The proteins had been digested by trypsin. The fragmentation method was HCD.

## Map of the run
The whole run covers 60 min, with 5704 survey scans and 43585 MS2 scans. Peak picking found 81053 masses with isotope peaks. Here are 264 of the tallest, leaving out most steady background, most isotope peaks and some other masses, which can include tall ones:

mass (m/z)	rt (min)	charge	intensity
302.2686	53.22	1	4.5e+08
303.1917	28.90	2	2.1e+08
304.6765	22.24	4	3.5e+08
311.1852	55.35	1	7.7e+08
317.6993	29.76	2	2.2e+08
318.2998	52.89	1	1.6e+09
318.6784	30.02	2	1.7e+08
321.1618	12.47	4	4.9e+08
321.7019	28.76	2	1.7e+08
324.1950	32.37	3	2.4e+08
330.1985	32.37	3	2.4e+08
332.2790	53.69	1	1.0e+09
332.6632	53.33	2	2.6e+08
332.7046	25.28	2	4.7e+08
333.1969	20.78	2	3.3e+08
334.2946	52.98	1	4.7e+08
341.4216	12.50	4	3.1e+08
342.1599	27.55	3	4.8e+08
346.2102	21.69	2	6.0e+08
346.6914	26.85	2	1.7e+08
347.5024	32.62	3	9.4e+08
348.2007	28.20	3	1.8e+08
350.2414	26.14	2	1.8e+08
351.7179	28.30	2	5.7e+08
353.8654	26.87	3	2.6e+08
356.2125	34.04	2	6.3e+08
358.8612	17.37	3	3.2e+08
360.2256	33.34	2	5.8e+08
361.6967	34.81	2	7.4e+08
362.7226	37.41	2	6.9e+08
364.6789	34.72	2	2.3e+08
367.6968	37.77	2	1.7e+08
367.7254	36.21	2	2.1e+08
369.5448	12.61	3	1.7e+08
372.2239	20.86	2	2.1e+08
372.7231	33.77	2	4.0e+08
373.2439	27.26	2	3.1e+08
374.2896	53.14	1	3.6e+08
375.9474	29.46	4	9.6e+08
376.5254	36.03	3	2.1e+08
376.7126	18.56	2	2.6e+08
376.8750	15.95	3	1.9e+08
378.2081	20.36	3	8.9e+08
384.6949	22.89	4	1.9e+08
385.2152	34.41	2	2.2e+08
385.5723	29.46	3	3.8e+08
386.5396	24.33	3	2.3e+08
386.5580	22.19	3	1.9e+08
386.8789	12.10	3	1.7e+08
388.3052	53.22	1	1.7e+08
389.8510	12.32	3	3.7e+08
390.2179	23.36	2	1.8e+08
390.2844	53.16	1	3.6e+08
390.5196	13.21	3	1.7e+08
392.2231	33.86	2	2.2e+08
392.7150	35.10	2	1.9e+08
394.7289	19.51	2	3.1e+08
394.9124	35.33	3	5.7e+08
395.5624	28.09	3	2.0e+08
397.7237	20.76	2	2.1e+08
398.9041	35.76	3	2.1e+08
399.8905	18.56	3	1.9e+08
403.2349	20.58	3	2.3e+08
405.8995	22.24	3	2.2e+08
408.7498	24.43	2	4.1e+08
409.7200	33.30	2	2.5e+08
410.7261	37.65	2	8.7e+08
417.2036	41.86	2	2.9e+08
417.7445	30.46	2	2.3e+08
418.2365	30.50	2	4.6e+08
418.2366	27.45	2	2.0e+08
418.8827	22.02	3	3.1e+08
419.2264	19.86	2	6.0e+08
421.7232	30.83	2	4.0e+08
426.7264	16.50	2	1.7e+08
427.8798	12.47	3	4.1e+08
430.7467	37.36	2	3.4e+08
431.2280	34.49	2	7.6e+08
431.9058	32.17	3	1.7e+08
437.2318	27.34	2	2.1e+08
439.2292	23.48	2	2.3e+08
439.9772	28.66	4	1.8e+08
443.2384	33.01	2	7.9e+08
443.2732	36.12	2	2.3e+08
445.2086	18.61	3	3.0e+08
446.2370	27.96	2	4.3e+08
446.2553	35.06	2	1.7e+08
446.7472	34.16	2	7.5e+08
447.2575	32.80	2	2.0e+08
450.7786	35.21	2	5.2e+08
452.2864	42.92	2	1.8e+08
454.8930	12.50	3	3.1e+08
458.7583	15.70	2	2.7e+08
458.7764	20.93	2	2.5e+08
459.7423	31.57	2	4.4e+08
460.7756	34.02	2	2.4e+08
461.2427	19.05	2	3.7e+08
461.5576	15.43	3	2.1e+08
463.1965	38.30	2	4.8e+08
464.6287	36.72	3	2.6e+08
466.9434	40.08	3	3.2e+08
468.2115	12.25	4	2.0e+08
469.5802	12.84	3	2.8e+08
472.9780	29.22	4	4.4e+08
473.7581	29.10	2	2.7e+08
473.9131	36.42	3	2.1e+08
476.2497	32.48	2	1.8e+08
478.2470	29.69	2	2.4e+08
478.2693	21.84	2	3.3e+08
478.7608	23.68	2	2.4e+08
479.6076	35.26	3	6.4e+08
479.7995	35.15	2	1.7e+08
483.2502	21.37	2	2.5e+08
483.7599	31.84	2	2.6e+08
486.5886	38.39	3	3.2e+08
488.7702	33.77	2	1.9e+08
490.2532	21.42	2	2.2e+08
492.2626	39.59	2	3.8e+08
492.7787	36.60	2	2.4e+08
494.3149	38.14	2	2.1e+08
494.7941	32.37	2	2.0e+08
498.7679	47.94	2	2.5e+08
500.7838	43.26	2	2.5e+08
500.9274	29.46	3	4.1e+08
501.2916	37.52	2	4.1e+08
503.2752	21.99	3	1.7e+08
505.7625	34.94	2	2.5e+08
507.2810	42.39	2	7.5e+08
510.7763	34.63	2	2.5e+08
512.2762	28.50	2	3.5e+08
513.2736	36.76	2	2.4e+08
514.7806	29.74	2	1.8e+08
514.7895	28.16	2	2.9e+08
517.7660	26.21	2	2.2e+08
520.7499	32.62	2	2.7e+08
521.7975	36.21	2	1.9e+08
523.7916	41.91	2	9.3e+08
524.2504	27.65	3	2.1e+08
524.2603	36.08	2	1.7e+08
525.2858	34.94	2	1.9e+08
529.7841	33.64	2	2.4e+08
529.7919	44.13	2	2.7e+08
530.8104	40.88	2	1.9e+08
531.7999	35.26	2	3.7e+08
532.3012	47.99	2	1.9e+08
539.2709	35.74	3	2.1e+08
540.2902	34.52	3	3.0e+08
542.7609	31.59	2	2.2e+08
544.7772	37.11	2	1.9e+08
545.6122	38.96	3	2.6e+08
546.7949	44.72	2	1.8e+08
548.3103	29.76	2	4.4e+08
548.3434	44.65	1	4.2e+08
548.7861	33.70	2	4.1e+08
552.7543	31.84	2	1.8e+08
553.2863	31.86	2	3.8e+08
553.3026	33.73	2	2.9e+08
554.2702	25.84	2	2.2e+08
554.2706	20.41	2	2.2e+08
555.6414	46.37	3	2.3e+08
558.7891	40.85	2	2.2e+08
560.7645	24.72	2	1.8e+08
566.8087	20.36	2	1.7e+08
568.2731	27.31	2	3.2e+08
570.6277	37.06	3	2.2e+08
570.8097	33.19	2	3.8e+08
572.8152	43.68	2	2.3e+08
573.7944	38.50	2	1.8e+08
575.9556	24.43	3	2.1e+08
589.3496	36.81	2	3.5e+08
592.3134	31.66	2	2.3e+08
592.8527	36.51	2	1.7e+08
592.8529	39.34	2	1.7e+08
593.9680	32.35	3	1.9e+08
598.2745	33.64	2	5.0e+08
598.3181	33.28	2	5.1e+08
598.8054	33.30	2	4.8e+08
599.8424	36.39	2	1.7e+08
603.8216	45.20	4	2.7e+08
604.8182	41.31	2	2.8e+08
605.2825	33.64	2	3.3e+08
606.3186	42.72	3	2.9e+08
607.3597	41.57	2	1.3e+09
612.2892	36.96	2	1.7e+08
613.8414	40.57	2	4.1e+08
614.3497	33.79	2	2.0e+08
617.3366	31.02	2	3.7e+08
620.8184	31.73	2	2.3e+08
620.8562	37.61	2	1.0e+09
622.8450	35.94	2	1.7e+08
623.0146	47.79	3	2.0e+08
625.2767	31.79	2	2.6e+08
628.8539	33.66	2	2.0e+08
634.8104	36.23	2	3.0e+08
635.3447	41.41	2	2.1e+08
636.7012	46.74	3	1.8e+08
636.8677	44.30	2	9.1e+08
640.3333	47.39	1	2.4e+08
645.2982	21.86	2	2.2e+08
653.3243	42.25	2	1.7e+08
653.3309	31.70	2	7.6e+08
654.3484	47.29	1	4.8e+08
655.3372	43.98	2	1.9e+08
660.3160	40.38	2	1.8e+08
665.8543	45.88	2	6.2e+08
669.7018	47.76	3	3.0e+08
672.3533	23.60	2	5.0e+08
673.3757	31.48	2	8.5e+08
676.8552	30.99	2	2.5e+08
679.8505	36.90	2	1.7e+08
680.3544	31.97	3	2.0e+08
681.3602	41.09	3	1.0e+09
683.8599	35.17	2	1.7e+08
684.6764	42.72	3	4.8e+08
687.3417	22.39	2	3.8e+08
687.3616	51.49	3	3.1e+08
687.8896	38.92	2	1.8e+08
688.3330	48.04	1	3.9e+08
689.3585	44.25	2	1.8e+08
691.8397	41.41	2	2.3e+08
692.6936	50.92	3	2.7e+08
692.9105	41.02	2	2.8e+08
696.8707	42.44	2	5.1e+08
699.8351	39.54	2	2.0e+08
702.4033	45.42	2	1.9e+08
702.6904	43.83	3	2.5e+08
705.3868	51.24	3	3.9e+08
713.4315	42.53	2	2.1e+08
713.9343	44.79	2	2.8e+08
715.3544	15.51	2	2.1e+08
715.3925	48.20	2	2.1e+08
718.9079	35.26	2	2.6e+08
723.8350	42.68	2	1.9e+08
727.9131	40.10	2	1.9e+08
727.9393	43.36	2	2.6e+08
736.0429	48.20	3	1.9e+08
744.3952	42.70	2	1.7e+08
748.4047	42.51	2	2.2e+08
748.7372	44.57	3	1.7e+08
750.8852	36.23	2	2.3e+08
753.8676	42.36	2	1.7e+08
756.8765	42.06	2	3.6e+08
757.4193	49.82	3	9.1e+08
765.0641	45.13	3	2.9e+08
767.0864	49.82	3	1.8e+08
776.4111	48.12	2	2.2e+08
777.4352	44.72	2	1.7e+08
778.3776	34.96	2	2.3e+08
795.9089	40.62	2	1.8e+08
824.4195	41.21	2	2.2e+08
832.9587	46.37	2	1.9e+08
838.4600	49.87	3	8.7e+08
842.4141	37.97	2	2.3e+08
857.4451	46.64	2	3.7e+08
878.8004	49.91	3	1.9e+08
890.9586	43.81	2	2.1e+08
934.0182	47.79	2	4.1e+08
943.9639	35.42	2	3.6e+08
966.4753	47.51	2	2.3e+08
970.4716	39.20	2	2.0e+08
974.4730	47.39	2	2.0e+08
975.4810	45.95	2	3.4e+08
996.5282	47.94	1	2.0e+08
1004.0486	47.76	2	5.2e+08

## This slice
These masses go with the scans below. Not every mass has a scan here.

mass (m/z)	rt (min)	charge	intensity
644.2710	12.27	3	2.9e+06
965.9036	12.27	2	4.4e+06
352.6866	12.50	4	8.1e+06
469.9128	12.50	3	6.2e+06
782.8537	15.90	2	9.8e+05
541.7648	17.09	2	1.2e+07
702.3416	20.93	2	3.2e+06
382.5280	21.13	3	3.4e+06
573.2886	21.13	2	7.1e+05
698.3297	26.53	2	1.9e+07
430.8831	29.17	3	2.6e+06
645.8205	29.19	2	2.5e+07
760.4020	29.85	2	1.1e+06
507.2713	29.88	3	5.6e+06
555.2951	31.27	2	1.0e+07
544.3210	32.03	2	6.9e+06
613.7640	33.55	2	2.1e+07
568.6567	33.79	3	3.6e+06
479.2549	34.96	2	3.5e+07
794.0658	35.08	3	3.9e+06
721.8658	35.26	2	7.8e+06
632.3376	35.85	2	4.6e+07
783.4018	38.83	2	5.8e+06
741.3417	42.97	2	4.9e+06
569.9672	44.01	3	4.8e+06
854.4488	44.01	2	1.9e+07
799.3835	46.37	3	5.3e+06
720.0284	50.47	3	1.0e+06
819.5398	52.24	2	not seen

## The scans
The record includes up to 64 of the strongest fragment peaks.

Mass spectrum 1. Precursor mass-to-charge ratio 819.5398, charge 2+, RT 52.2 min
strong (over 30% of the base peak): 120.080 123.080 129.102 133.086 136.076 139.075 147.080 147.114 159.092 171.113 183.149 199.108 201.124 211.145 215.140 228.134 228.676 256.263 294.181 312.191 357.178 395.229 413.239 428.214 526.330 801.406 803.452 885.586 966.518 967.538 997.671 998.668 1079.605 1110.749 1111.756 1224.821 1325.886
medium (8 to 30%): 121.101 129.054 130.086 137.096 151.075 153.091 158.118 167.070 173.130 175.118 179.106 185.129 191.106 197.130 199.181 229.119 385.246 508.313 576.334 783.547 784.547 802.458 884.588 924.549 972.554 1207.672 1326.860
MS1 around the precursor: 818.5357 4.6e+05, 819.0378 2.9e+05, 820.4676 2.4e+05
Suggested sequence: TPLTLIITPLLSLIK with an M+2 precursor
Estimated probability: 99%
Peak labels: y1 147.11, y7 783.55, y8 884.59, y9 997.67, y10 1110.75, b2 199.11, b3 312.19, b4 413.24, b5 526.33, y1-H2O 129.10, y1-NH3 130.09, b3-H2O 294.18, b4-H2O 395.23, b5-H2O 508.31, a2 171.11, a4 385.25, y7 isotope 784.55, y8 isotope 885.59, y9 isotope 998.67, y10 isotope 1111.76

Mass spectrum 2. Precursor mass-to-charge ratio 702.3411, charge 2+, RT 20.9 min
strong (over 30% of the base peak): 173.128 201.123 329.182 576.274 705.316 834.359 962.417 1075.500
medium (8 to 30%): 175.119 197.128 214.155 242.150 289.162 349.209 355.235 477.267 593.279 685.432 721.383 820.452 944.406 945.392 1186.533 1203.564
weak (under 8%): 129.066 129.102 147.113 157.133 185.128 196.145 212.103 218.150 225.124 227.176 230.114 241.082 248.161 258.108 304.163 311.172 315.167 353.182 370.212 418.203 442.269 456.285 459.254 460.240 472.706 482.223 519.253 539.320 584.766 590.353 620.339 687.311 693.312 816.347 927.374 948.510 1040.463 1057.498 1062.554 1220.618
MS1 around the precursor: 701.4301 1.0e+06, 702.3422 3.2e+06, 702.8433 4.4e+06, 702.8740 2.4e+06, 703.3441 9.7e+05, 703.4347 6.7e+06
Suggested sequence: SLQIQEEGTENR
Estimated probability: 99%
Peak labels: y1 175.12, y2 289.16, y3 418.20, y4 519.25, y5 576.27, y6 705.32, y7 834.36, y8 962.42, y9 1075.50, y10 1203.56, b2 201.12, b3 329.18, b4 442.27, y6-H2O 687.31, y7-H2O 816.35, y8-H2O 944.41, y8-NH3 945.39, y8-H2O 2+ 472.71, y9-H2O 1057.50, y10-NH3 1186.53, y10-H2O 2+ 593.28, b3-H2O 311.17, a2 173.13, int(LQ-CO) 214.16, int(QE-CO) 230.11, int(LQ) 242.15, int(QE) 258.11, int(LQI) 355.24

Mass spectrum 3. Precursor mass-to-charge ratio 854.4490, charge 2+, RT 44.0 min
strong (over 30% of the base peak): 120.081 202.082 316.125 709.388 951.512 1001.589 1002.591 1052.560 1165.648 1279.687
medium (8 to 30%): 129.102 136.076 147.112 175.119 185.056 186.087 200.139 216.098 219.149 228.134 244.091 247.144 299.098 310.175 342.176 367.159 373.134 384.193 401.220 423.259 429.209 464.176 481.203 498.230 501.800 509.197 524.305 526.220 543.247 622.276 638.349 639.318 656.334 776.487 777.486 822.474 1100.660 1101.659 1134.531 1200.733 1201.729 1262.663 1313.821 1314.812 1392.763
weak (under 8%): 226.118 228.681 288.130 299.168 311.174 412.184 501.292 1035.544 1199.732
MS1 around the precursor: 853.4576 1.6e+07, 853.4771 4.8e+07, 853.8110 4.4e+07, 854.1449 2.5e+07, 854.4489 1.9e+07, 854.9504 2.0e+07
Suggested sequence: SNNLNLTEIANTLYK
Estimated probability: 99%
Peak labels: y1 147.11, y2 310.18, y3 423.26, y4 524.31, y5 638.35, y6 709.39, y7 822.47, y8 951.51, y9 1052.56, y10 1165.65, y11 1279.69, y12 1392.76, b2 202.08, b3 316.13, b4 429.21, b5 543.25, b6 656.33, y1-H2O 129.10, y11-NH3 1262.66, b2-NH3 185.06, b3-NH3 299.10, b4-NH3 412.18, b5-NH3 526.22, a3 288.13, int(AN) 186.09, int(NL-CO) 200.14, int(NT) 216.10, int(NL) 228.13, int(IAN) 299.17, int(NNL) 342.18, imm(Y) 136.08

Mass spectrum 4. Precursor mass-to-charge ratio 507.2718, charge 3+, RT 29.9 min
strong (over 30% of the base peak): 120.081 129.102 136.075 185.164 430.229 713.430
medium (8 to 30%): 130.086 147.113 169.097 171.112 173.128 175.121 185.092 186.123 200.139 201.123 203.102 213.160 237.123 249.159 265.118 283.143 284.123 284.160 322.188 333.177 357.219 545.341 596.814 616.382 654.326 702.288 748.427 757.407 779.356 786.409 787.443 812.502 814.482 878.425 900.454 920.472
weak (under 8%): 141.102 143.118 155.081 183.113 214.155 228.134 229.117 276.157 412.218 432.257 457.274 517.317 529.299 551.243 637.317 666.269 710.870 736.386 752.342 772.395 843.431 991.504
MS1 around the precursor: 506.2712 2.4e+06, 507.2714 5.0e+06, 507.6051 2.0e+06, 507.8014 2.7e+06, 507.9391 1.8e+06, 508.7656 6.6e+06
Suggested sequence: VIDSGKYDLVPGEK
Estimated probability: 99%
Peak labels: y1 147.11, y2 276.16, y3 333.18, y4 430.23, y5 529.30, y7 757.41, y8 920.47, y11 2+ 596.81, y12 2+ 654.33, y13 2+ 710.87, b2 213.16, b8 878.43, b9 991.50, y1-H2O 129.10, y1-NH3 130.09, y4-H2O 412.22, a2 185.16, int(PGE) 284.12, imm(Y) 136.08

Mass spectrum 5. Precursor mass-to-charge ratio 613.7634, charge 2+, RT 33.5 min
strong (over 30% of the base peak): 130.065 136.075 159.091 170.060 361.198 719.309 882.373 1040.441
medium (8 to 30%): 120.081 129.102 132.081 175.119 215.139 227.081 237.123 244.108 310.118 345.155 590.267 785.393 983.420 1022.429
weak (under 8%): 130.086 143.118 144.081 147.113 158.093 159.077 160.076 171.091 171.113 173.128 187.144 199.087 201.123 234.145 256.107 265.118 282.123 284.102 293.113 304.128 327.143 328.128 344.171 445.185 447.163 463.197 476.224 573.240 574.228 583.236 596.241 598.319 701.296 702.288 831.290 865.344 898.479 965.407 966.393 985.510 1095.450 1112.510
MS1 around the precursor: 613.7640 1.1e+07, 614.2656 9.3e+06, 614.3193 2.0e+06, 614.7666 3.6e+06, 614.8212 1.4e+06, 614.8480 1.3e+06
Suggested sequence: WGTYENDWR
Estimated probability: 99%
Peak labels: y1 175.12, y2 361.20, y3 476.22, y4 590.27, y5 719.31, y6 882.37, y7 983.42, y8 1040.44, b2 244.11, b3 345.16, y1-NH3 158.09, y2-NH3 344.17, y4-NH3 573.24, y5-H2O 701.30, y5-NH3 702.29, y6-NH3 865.34, y7-H2O 965.41, y7-NH3 966.39, y8-H2O 1022.43, b3-H2O 327.14, int(GT) 159.08, int(TY-CO) 237.12, int(TY) 265.12, int(YE) 293.11, imm(Y) 136.08, imm(W) 159.09

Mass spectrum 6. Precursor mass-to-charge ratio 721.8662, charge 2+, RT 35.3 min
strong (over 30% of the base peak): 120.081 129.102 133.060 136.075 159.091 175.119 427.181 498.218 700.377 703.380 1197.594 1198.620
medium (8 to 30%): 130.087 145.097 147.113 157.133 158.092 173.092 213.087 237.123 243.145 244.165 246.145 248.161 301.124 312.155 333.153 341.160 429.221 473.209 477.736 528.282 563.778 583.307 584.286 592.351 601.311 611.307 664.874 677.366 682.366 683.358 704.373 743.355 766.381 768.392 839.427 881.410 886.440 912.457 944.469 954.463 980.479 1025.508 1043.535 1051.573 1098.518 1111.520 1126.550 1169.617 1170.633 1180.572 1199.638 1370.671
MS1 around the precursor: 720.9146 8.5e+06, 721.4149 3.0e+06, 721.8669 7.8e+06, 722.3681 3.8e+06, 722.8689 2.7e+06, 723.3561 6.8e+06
Suggested sequence: ATWNKVPDVDAIN
Estimated probability: 99%
Peak labels: y1 133.06, y2 246.15, y7 743.36, b2 173.09, b4 473.21, b5 601.31, b6 700.38, b8 912.46, b10 1126.55, b10 2+ 563.78, b11 1197.59, b3-H2O 341.16, b5-NH3 584.29, b6-H2O 682.37, b11-NH3 1180.57, a2 145.10, int(VPD) 312.16, int(PDVD) 427.18, int(WNK) 429.22, int(PDVDA) 498.22, int(PDVDAI) 611.31, imm(W) 159.09

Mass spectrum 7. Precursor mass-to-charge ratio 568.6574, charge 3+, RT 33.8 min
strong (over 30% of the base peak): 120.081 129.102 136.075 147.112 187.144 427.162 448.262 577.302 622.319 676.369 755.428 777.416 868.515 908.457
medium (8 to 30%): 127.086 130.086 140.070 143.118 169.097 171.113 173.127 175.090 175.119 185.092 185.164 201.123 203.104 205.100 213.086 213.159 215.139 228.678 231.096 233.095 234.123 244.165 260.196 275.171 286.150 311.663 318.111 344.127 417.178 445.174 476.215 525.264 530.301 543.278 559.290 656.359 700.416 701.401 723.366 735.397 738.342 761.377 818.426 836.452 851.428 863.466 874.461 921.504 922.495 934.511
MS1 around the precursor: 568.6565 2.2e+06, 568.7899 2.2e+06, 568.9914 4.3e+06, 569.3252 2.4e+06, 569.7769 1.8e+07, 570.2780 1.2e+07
Suggested sequence: VILKDDAILTPSYQK
Estimated probability: 98%
Peak labels: y1 147.11, y2 275.17, y4 525.26, y5 622.32, y5 2+ 311.66, y6 723.37, y7 836.45, b2 213.16, b7 755.43, b8 868.52, y1-H2O 129.10, y1-NH3 130.09, a2 185.16, int(PSYQ) 476.22, imm(Y) 136.08

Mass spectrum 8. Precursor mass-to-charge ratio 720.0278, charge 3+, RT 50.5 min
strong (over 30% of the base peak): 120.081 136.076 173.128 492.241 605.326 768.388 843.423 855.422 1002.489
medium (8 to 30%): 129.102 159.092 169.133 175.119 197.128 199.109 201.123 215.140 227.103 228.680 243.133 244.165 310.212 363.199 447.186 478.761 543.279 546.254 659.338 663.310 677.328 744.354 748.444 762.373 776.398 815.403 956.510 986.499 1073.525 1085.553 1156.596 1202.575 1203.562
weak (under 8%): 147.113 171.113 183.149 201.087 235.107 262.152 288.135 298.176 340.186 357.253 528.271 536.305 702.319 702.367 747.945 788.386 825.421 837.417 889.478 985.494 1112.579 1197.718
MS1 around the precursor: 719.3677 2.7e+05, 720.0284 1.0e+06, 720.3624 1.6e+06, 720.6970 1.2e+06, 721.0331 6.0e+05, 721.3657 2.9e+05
Suggested sequence: TPVPFSDVIEAFSYLETSR
Estimated probability: 99%
Peak labels: y1 175.12, y2 262.15, y3 363.20, y4 492.24, y5 605.33, y6 768.39, y7 855.42, y8 1002.49, y9 1073.53, y10 1202.58, b2 199.11, b3 298.18, b7 744.35, b8 843.42, b9 956.51, b10 1085.55, b11 1156.60, y7-H2O 837.42, b8-H2O 825.42, a2 171.11, int(PV-CO) 169.13, int(PV) 197.13, int(EA) 201.09, int(IE-CO) 215.14, int(FS) 235.11, int(IE) 243.13, int(PFSD) 447.19, int(PFSDV) 546.25, int(PFSDVI) 659.34, imm(F) 120.08, imm(Y) 136.08

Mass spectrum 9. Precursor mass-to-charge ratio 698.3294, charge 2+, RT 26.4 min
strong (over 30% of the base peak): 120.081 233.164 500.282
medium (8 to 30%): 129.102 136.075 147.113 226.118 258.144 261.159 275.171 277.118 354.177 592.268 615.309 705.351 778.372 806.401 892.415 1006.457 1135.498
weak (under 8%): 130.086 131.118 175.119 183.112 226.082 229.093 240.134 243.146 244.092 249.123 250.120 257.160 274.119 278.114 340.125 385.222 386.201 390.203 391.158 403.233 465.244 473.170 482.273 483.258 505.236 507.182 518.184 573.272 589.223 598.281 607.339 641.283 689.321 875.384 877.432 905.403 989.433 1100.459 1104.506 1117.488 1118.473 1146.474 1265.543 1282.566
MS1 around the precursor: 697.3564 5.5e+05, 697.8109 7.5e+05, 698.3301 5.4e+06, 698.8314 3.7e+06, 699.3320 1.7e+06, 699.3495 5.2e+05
Suggested sequence: LFENNYDPQQK
Estimated probability: 99%
Peak labels: y1 147.11, y2 275.17, y3 403.23, y4 500.28, y5 615.31, y6 778.37, y7 892.42, y8 1006.46, y9 1135.50, y10 1282.57, b2 261.16, b3 390.20, y1-H2O 129.10, y1-NH3 130.09, y2-H2O 257.16, y2-NH3 258.14, y3-H2O 385.22, y3-NH3 386.20, y4-H2O 482.27, y4-NH3 483.26, y5-NH3 598.28, y7-NH3 875.38, y8-NH3 989.43, y9-H2O 1117.49, y9-NH3 1118.47, y10-NH3 1265.54, b2-H2O 243.15, a2 233.16, precursor-H2O 2+ 689.32, int(EN-H2O) 226.08, int(PQ) 226.12, int(NN) 229.09, int(EN) 244.09, int(FE-CO) 249.12, int(NY-CO) 250.12, int(FE) 277.12, int(NY) 278.11, int(PQQ) 354.18, int(FEN) 391.16, int(NNYD) 507.18, imm(F) 120.08, imm(Y) 136.08

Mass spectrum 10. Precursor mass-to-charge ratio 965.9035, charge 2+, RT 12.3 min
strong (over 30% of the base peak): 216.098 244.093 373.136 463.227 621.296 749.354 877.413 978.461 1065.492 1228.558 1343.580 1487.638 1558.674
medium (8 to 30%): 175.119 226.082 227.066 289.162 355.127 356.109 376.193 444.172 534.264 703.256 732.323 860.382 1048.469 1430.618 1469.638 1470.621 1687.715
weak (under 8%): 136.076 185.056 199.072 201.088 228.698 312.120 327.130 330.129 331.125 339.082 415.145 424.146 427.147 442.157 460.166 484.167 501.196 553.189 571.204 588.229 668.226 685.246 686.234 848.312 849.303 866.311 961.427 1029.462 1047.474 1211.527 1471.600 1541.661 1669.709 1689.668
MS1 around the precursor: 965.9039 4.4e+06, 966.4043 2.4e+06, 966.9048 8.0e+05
Suggested sequence: NEEAGSDYSTQQSASSNR
Estimated probability: 99%
Peak labels: y1 175.12, y2 289.16, y3 376.19, y4 463.23, y5 534.26, y6 621.30, y7 749.35, y8 877.41, y9 978.46, y10 1065.49, y11 1228.56, y12 1343.58, y13 1430.62, y14 1487.64, y15 1558.67, y16 1687.72, b2 244.09, b3 373.14, b4 444.17, b5 501.20, b6 588.23, b7 703.26, b8 866.31, y7-NH3 732.32, y8-NH3 860.38, y9-NH3 961.43, y10-H2O 1047.47, y10-NH3 1048.47, y11-NH3 1211.53, y14-H2O 1469.64, y14-NH3 1470.62, y15-NH3 1541.66, y16-H2O 1669.71, b2-H2O 226.08, b2-NH3 227.07, b3-H2O 355.13, b3-NH3 356.11, b4-NH3 427.15, b5-NH3 484.17, b6-NH3 571.20, b7-H2O 685.25, b7-NH3 686.23, b8-H2O 848.31, a2 216.10, int(EA) 201.09, int(EEA-H2O) 312.12, int(EEA) 330.13, int(AGSD) 331.13, imm(Y) 136.08

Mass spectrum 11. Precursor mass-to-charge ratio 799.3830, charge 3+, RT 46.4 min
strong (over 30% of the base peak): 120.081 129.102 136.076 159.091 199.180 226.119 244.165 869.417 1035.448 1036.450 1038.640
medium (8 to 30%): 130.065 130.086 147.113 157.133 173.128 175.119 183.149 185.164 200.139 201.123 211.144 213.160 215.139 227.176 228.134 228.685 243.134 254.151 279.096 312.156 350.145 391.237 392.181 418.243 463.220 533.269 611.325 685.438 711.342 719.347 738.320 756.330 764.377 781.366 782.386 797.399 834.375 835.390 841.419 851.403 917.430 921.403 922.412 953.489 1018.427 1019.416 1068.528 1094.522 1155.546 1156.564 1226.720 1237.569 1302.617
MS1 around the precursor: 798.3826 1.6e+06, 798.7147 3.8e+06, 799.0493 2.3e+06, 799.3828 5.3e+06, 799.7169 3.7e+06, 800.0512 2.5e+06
Suggested sequence: SAPHDTFLPQFSDGVWGYFPK
Estimated probability: 99%
Peak labels: y1 147.11, y2 244.17, y3 391.24, y5 611.33, y6 797.40, y8 953.49, y9 1068.53, y10 1155.55, y11 1302.62, y13 2+ 764.38, b7 756.33, b8 869.42, b10 1094.52, y1-H2O 129.10, y1-NH3 130.09, b7-H2O 738.32, b8-H2O 851.40, a3 228.13, a8 841.42, int(LP-CO) 183.15, int(LP) 211.14, int(PQ) 226.12, int(PHD) 350.15, int(PHDTFL) 711.34, imm(F) 120.08, imm(Y) 136.08, imm(W) 159.09

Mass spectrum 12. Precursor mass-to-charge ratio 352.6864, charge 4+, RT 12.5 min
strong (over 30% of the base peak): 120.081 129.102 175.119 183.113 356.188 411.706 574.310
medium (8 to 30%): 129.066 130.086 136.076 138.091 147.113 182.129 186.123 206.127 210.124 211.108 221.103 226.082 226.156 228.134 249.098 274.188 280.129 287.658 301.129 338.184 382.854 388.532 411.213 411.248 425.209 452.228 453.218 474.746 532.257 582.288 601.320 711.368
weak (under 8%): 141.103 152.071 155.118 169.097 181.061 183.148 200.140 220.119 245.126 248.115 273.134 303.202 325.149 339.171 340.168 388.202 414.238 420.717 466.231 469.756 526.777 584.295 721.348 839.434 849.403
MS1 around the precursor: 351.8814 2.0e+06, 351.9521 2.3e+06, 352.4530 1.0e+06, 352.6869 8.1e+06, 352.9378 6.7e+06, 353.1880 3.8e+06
Suggested sequence: QVQNVQHYHVR
Estimated probability: 99%
Peak labels: y1 175.12, y2 274.19, y3 411.25, y3 2+ 206.13, y4 574.31, y4 2+ 287.66, y5 711.37, y6 839.43, y7 2+ 469.76, y8 2+ 526.78, b2 228.13, b3 356.19, y6-NH3 2+ 411.71, y9-NH3 2+ 582.29, b2-H2O 210.12, b2-NH3 211.11, b3-H2O 338.18, b3-NH3 339.17, b4-H2O 452.23, b4-NH3 453.22, a2 200.14, int(HY-CO) 273.13, int(HY) 301.13, imm(Y) 136.08

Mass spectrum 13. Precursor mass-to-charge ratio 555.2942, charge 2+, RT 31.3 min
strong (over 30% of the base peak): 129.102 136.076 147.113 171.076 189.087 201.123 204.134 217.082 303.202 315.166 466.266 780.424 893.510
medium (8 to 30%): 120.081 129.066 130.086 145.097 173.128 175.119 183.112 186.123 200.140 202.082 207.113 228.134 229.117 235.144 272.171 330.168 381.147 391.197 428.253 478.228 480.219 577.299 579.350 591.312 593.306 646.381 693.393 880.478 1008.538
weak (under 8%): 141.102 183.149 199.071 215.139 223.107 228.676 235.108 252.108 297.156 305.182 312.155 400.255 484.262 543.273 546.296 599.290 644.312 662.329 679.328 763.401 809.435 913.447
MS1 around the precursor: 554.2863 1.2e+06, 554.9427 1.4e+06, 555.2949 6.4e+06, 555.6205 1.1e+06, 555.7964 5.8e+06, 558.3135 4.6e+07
Suggested sequence: TDLSNIYVGK
Estimated probability: 99%
Peak labels: y1 147.11, y2 204.13, y3 303.20, y4 466.27, y5 579.35, y6 693.39, y7 780.42, y8 893.51, y9 1008.54, b2 217.08, b3 330.17, y1-H2O 129.10, y1-NH3 130.09, y2-H2O 186.12, y7-NH3 763.40, b2-H2O 199.07, b3-H2O 312.16, a2 189.09, precursor-H2O 2+ 546.30, int(LS-CO) 173.13, int(LS-H2O) 183.11, int(NI-CO) 200.14, int(LS) 201.12, int(SN) 202.08, int(NI) 228.13, int(DL) 229.12, int(LSN-H2O) 297.16, int(LSN) 315.17, int(NIY) 391.20, int(LSNI) 428.25, int(SNIY) 478.23, imm(Y) 136.08

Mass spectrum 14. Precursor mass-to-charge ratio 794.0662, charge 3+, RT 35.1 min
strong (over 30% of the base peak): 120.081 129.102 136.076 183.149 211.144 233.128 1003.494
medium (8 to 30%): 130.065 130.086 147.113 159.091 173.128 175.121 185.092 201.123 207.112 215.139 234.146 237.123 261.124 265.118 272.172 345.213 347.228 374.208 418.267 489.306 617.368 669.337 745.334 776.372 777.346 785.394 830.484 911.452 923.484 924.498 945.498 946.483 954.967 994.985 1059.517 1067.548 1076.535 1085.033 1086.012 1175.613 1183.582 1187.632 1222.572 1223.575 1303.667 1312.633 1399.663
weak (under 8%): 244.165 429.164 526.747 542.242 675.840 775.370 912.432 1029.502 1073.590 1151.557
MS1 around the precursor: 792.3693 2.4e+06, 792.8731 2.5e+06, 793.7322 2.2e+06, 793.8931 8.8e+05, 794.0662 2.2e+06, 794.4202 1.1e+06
Suggested sequence: LPYPSDELNYNKDNVQAAISK with an M+1 precursor
Estimated probability: 99%
Peak labels: y1 147.11, y2 234.15, y3 347.23, y4 418.27, y5 489.31, y6 617.37, y8 830.48, y9 945.50, y10 1073.59, y11 1187.63, y16 2+ 911.45, y17 2+ 954.97, y18 2+ 1003.49, y18 3+ 669.34, y19 2+ 1085.03, b2 211.14, b3 374.21, b9 1029.50, b13 2+ 775.37, y1-H2O 129.10, y1-NH3 130.09, y4-NH3 2+ 201.12, y18-NH3 2+ 994.99, a2 183.15, int(PS) 185.09, int(PY-CO) 233.13, int(PY) 261.12, int(PSDE) 429.16, imm(Y) 136.08

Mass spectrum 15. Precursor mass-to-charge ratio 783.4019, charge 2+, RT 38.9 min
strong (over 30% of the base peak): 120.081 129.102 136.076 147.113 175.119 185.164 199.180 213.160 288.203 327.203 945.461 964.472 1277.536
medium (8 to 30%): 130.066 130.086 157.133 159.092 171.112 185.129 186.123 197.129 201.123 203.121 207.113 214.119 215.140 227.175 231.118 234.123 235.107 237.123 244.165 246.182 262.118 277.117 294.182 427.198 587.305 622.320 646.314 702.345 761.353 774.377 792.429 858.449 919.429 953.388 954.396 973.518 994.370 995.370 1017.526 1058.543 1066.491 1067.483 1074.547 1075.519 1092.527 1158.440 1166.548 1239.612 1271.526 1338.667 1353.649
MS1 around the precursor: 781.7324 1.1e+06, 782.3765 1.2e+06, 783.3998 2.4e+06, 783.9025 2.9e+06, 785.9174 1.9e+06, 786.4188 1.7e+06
Suggested sequence: IVNFQGDAVFDNKV
Estimated probability: 99%
Peak labels: y2 246.18, y5 622.32, y7 792.43, y9 964.47, y10 1092.53, y11 1239.61, y12 1353.65, b2 213.16, b3 327.20, b7 774.38, y10-NH3 1075.52, a2 185.16, imm(F) 120.08

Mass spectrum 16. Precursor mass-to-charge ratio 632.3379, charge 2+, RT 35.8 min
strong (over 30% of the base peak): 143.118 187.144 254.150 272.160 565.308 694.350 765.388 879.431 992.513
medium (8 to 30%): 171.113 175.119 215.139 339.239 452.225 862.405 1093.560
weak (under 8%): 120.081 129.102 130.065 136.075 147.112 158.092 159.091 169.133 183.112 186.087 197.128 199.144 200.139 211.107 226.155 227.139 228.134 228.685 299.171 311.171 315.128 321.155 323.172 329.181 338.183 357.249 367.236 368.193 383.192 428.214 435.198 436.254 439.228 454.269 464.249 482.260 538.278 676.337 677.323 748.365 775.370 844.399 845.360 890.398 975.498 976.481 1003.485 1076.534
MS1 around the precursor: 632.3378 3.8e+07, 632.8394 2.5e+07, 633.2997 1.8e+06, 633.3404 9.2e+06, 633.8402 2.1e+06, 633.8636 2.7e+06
Suggested sequence: GLTLNAELNYR
Estimated probability: 99%
Peak labels: y1 175.12, y2 338.18, y3 452.23, y4 565.31, y5 694.35, y6 765.39, y7 879.43, y8 992.51, y9 1093.56, b2 171.11, b3 272.16, y1-NH3 158.09, y2-NH3 321.16, y3-NH3 435.20, y5-H2O 676.34, y5-NH3 677.32, y6-NH3 748.37, y7-NH3 862.41, y9-NH3 1076.53, y9-H2O 2+ 538.28, b3-H2O 254.15, b4-H2O 367.24, b5-NH3 482.26, a2 143.12, int(NA) 186.09, int(LT-CO) 187.14, int(LT-H2O) 197.13, int(LN-CO) 200.14, int(LT) 215.14, int(LN) 228.13, int(LNA) 299.17, int(TLN-H2O) 311.17, int(NAE) 315.13, int(TLN) 329.18, int(LNAE) 428.21, imm(Y) 136.08

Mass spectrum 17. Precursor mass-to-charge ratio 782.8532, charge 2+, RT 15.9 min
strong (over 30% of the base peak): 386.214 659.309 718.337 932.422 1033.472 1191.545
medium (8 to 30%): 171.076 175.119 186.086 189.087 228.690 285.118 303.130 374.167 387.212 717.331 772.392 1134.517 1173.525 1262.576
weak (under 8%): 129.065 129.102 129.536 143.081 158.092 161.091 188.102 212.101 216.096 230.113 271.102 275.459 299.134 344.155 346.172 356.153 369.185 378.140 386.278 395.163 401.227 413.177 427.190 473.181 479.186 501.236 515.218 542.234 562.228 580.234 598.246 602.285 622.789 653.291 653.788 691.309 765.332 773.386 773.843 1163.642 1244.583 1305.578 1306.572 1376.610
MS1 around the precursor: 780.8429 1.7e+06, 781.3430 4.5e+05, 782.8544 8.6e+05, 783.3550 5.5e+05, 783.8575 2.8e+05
Suggested sequence: STNAGTTC[Carbamidomethyl]IGTDPNR
Estimated probability: 99%
Peak labels: y1 175.12, y3 386.21, y4 501.24, y5 602.29, y6 659.31, y7 772.39, y8 932.42, y9 1033.47, y10 1134.52, y11 1191.55, y12 1262.58, y13 1376.61, b2 189.09, b3 303.13, b4 374.17, y1-NH3 158.09, y3-NH3 369.19, y11-H2O 1173.53, y12-H2O 2+ 622.79, b2-H2O 171.08, b3-H2O 285.12, b4-H2O 356.15, b5-H2O 413.18, a2 161.09, a4 346.17, precursor-H2O 2+ 773.84, int(AG) 129.07, int(NA) 186.09, int(TN-CO) 188.10, int(PN) 212.10, int(TN) 216.10, int(AGT) 230.11, int(TNAG) 344.16

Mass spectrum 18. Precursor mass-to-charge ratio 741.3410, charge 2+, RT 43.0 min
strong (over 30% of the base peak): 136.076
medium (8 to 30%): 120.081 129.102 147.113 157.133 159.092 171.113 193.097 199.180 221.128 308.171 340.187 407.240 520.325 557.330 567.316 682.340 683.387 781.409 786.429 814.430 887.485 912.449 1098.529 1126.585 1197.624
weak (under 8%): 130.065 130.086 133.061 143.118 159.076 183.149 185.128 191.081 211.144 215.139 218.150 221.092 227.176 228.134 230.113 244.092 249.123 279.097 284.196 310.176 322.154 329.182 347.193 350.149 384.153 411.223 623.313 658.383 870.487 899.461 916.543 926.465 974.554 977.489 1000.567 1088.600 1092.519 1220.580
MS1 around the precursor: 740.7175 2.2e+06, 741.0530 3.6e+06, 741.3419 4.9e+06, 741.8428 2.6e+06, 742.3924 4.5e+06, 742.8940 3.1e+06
Suggested sequence: GYYWMVDGSLYK
Estimated probability: 99%
Peak labels: y1 147.11, y2 310.18, y5 567.32, y6 682.34, y7 781.41, y8 912.45, y9 1098.53, b2 221.09, b3 384.15, y1-H2O 129.10, y1-NH3 130.09, a2 193.10, imm(Y) 136.08, imm(W) 159.09

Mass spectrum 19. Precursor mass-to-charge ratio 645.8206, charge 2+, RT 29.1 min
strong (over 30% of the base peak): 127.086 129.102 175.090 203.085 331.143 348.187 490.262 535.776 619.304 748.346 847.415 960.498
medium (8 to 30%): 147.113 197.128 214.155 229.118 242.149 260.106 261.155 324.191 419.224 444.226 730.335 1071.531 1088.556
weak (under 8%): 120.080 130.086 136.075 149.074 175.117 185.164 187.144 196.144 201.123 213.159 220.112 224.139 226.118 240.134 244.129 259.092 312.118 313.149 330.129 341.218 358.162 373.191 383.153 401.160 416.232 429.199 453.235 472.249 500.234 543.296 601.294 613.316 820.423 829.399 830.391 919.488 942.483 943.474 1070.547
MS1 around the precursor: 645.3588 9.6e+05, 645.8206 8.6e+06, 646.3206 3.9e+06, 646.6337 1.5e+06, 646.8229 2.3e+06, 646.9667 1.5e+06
Suggested sequence: VC[Carbamidomethyl]ALVESEDIR
Estimated probability: 90%
Peak labels: y1 175.12, y5 619.30, y6 748.35, y7 847.42, y8 960.50, b2 260.11, b3 331.14, b4 444.23, b5 543.30, y5-H2O 601.29, y6-H2O 730.34, y7-H2O 829.40, y7-NH3 830.39, y8-H2O 942.48, y8-NH3 943.47, a4 416.23, int(LV-CO) 185.16, int(VE-CO) 201.12, int(LV) 213.16, int(VE) 229.12, int(EDI) 358.16

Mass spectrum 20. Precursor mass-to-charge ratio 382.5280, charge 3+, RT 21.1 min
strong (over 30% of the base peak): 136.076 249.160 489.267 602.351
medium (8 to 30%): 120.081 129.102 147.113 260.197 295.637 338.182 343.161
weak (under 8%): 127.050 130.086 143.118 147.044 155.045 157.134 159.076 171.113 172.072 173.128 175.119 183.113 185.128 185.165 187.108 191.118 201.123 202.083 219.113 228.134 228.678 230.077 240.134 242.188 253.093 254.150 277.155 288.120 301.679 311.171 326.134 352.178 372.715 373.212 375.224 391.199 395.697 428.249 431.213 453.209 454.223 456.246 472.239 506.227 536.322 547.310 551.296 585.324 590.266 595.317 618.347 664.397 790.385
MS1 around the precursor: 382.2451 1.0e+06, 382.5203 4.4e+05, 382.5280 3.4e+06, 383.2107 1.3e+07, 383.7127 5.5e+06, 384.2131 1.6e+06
Suggested sequence: GNLASIHDYR
Estimated probability: 99%
Peak labels: y1 175.12, y2 338.18, y3 453.21, y4 590.27, y4 2+ 295.64, y5 2+ 352.18, y6 790.39, y6 2+ 395.70, y7 2+ 431.21, b2 172.07, b2-NH3 155.05, imm(Y) 136.08

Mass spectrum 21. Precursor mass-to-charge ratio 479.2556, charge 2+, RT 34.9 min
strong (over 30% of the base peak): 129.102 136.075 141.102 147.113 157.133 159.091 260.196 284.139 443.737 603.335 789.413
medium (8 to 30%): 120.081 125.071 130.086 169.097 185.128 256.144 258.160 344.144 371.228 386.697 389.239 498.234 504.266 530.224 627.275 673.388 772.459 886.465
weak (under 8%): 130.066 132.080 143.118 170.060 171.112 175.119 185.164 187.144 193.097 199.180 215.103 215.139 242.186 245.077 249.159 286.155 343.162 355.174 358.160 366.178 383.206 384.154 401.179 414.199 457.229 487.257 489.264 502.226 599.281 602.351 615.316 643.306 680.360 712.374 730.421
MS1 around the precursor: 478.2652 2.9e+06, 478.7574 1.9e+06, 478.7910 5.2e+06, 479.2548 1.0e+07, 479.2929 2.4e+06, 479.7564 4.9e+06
Suggested sequence: APWVDELK
Estimated probability: 99%
Peak labels: y1 147.11, y2 260.20, y3 389.24, y4 504.27, y5 603.34, y6 789.41, y7 886.47, y7 2+ 443.74, b2 169.10, b3 355.17, y1-H2O 129.10, y1-NH3 130.09, y2-H2O 242.19, y3-H2O 371.23, y6-NH3 2+ 386.70, a2 141.10, int(VD) 215.10, int(DE) 245.08, int(PW-CO) 256.14, int(WV-CO) 258.16, int(PW) 284.14, int(WV) 286.16, int(VDE) 344.14, int(DEL) 358.16, int(PWV) 383.21, int(WVD) 401.18, int(VDEL) 457.23, int(PWVD) 498.23, int(WVDE) 530.22, int(PWVDE) 627.28, imm(W) 159.09

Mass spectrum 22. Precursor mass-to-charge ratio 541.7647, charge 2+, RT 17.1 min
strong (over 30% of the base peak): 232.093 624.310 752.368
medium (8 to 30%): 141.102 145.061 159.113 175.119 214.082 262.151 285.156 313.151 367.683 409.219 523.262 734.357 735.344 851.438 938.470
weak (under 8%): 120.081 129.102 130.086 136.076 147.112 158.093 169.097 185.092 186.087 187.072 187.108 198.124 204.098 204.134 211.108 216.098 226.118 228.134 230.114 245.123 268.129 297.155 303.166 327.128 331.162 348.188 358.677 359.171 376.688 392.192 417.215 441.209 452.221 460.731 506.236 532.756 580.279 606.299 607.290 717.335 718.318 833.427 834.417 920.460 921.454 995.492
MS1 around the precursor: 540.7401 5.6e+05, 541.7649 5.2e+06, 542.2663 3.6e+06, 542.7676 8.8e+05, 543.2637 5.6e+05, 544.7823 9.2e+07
Suggested sequence: SGSVQTNFSR
Estimated probability: 99%
Peak labels: y1 175.12, y2 262.15, y3 409.22, y4 523.26, y5 624.31, y6 752.37, y6 2+ 376.69, y7 851.44, y8 938.47, y9 995.49, b2 145.06, b3 232.09, b4 331.16, y1-NH3 158.09, y2-NH3 245.12, y3-NH3 392.19, y4-NH3 506.24, y5-H2O 606.30, y6-H2O 734.36, y6-NH3 735.34, y6-H2O 2+ 367.68, y7-H2O 833.43, y7-NH3 834.42, y7-H2O 2+ 417.22, y8-H2O 920.46, y8-H2O 2+ 460.73, b3-H2O 214.08, b4-H2O 313.15, b5-H2O 441.21, a3 204.10, a4 303.17, precursor-H2O 2+ 532.76, int(SV-CO) 159.11, int(SV-H2O) 169.10, int(SV) 187.11, int(TN) 216.10, int(VQ) 228.13, int(QT) 230.11, imm(F) 120.08

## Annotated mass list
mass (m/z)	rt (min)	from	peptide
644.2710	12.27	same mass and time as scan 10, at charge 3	NEEAGSDYSTQQSASSNR
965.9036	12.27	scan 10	NEEAGSDYSTQQSASSNR
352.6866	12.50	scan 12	QVQNVQHYHVR
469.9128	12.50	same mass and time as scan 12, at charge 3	QVQNVQHYHVR
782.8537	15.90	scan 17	STNAGTTC[Carbamidomethyl]IGTDPNR
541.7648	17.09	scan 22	SGSVQTNFSR
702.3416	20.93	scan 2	SLQIQEEGTENR
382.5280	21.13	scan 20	GNLASIHDYR
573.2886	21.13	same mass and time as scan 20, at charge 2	GNLASIHDYR
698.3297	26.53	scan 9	LFENNYDPQQK
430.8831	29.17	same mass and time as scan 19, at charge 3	VC[Carbamidomethyl]ALVESEDIR
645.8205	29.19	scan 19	VC[Carbamidomethyl]ALVESEDIR
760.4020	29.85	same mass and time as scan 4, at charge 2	VIDSGKYDLVPGEK
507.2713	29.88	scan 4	VIDSGKYDLVPGEK
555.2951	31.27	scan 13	TDLSNIYVGK
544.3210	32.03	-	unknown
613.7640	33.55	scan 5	WGTYENDWR
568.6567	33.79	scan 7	VILKDDAILTPSYQK
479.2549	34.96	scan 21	APWVDELK
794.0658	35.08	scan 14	LPYPSDELNYNKDNVQAAISK with an M+1 precursor
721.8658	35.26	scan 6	ATWNKVPDVDAIN
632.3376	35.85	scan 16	GLTLNAELNYR
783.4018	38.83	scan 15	IVNFQGDAVFDNKV
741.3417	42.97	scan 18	GYYWMVDGSLYK
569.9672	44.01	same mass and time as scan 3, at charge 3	SNNLNLTEIANTLYK
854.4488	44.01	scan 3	SNNLNLTEIANTLYK
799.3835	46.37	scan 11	SAPHDTFLPQFSDGVWGYFPK
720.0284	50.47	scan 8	TPVPFSDVIEAFSYLETSR
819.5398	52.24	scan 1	TPLTLIITPLLSLIK with an M+2 precursor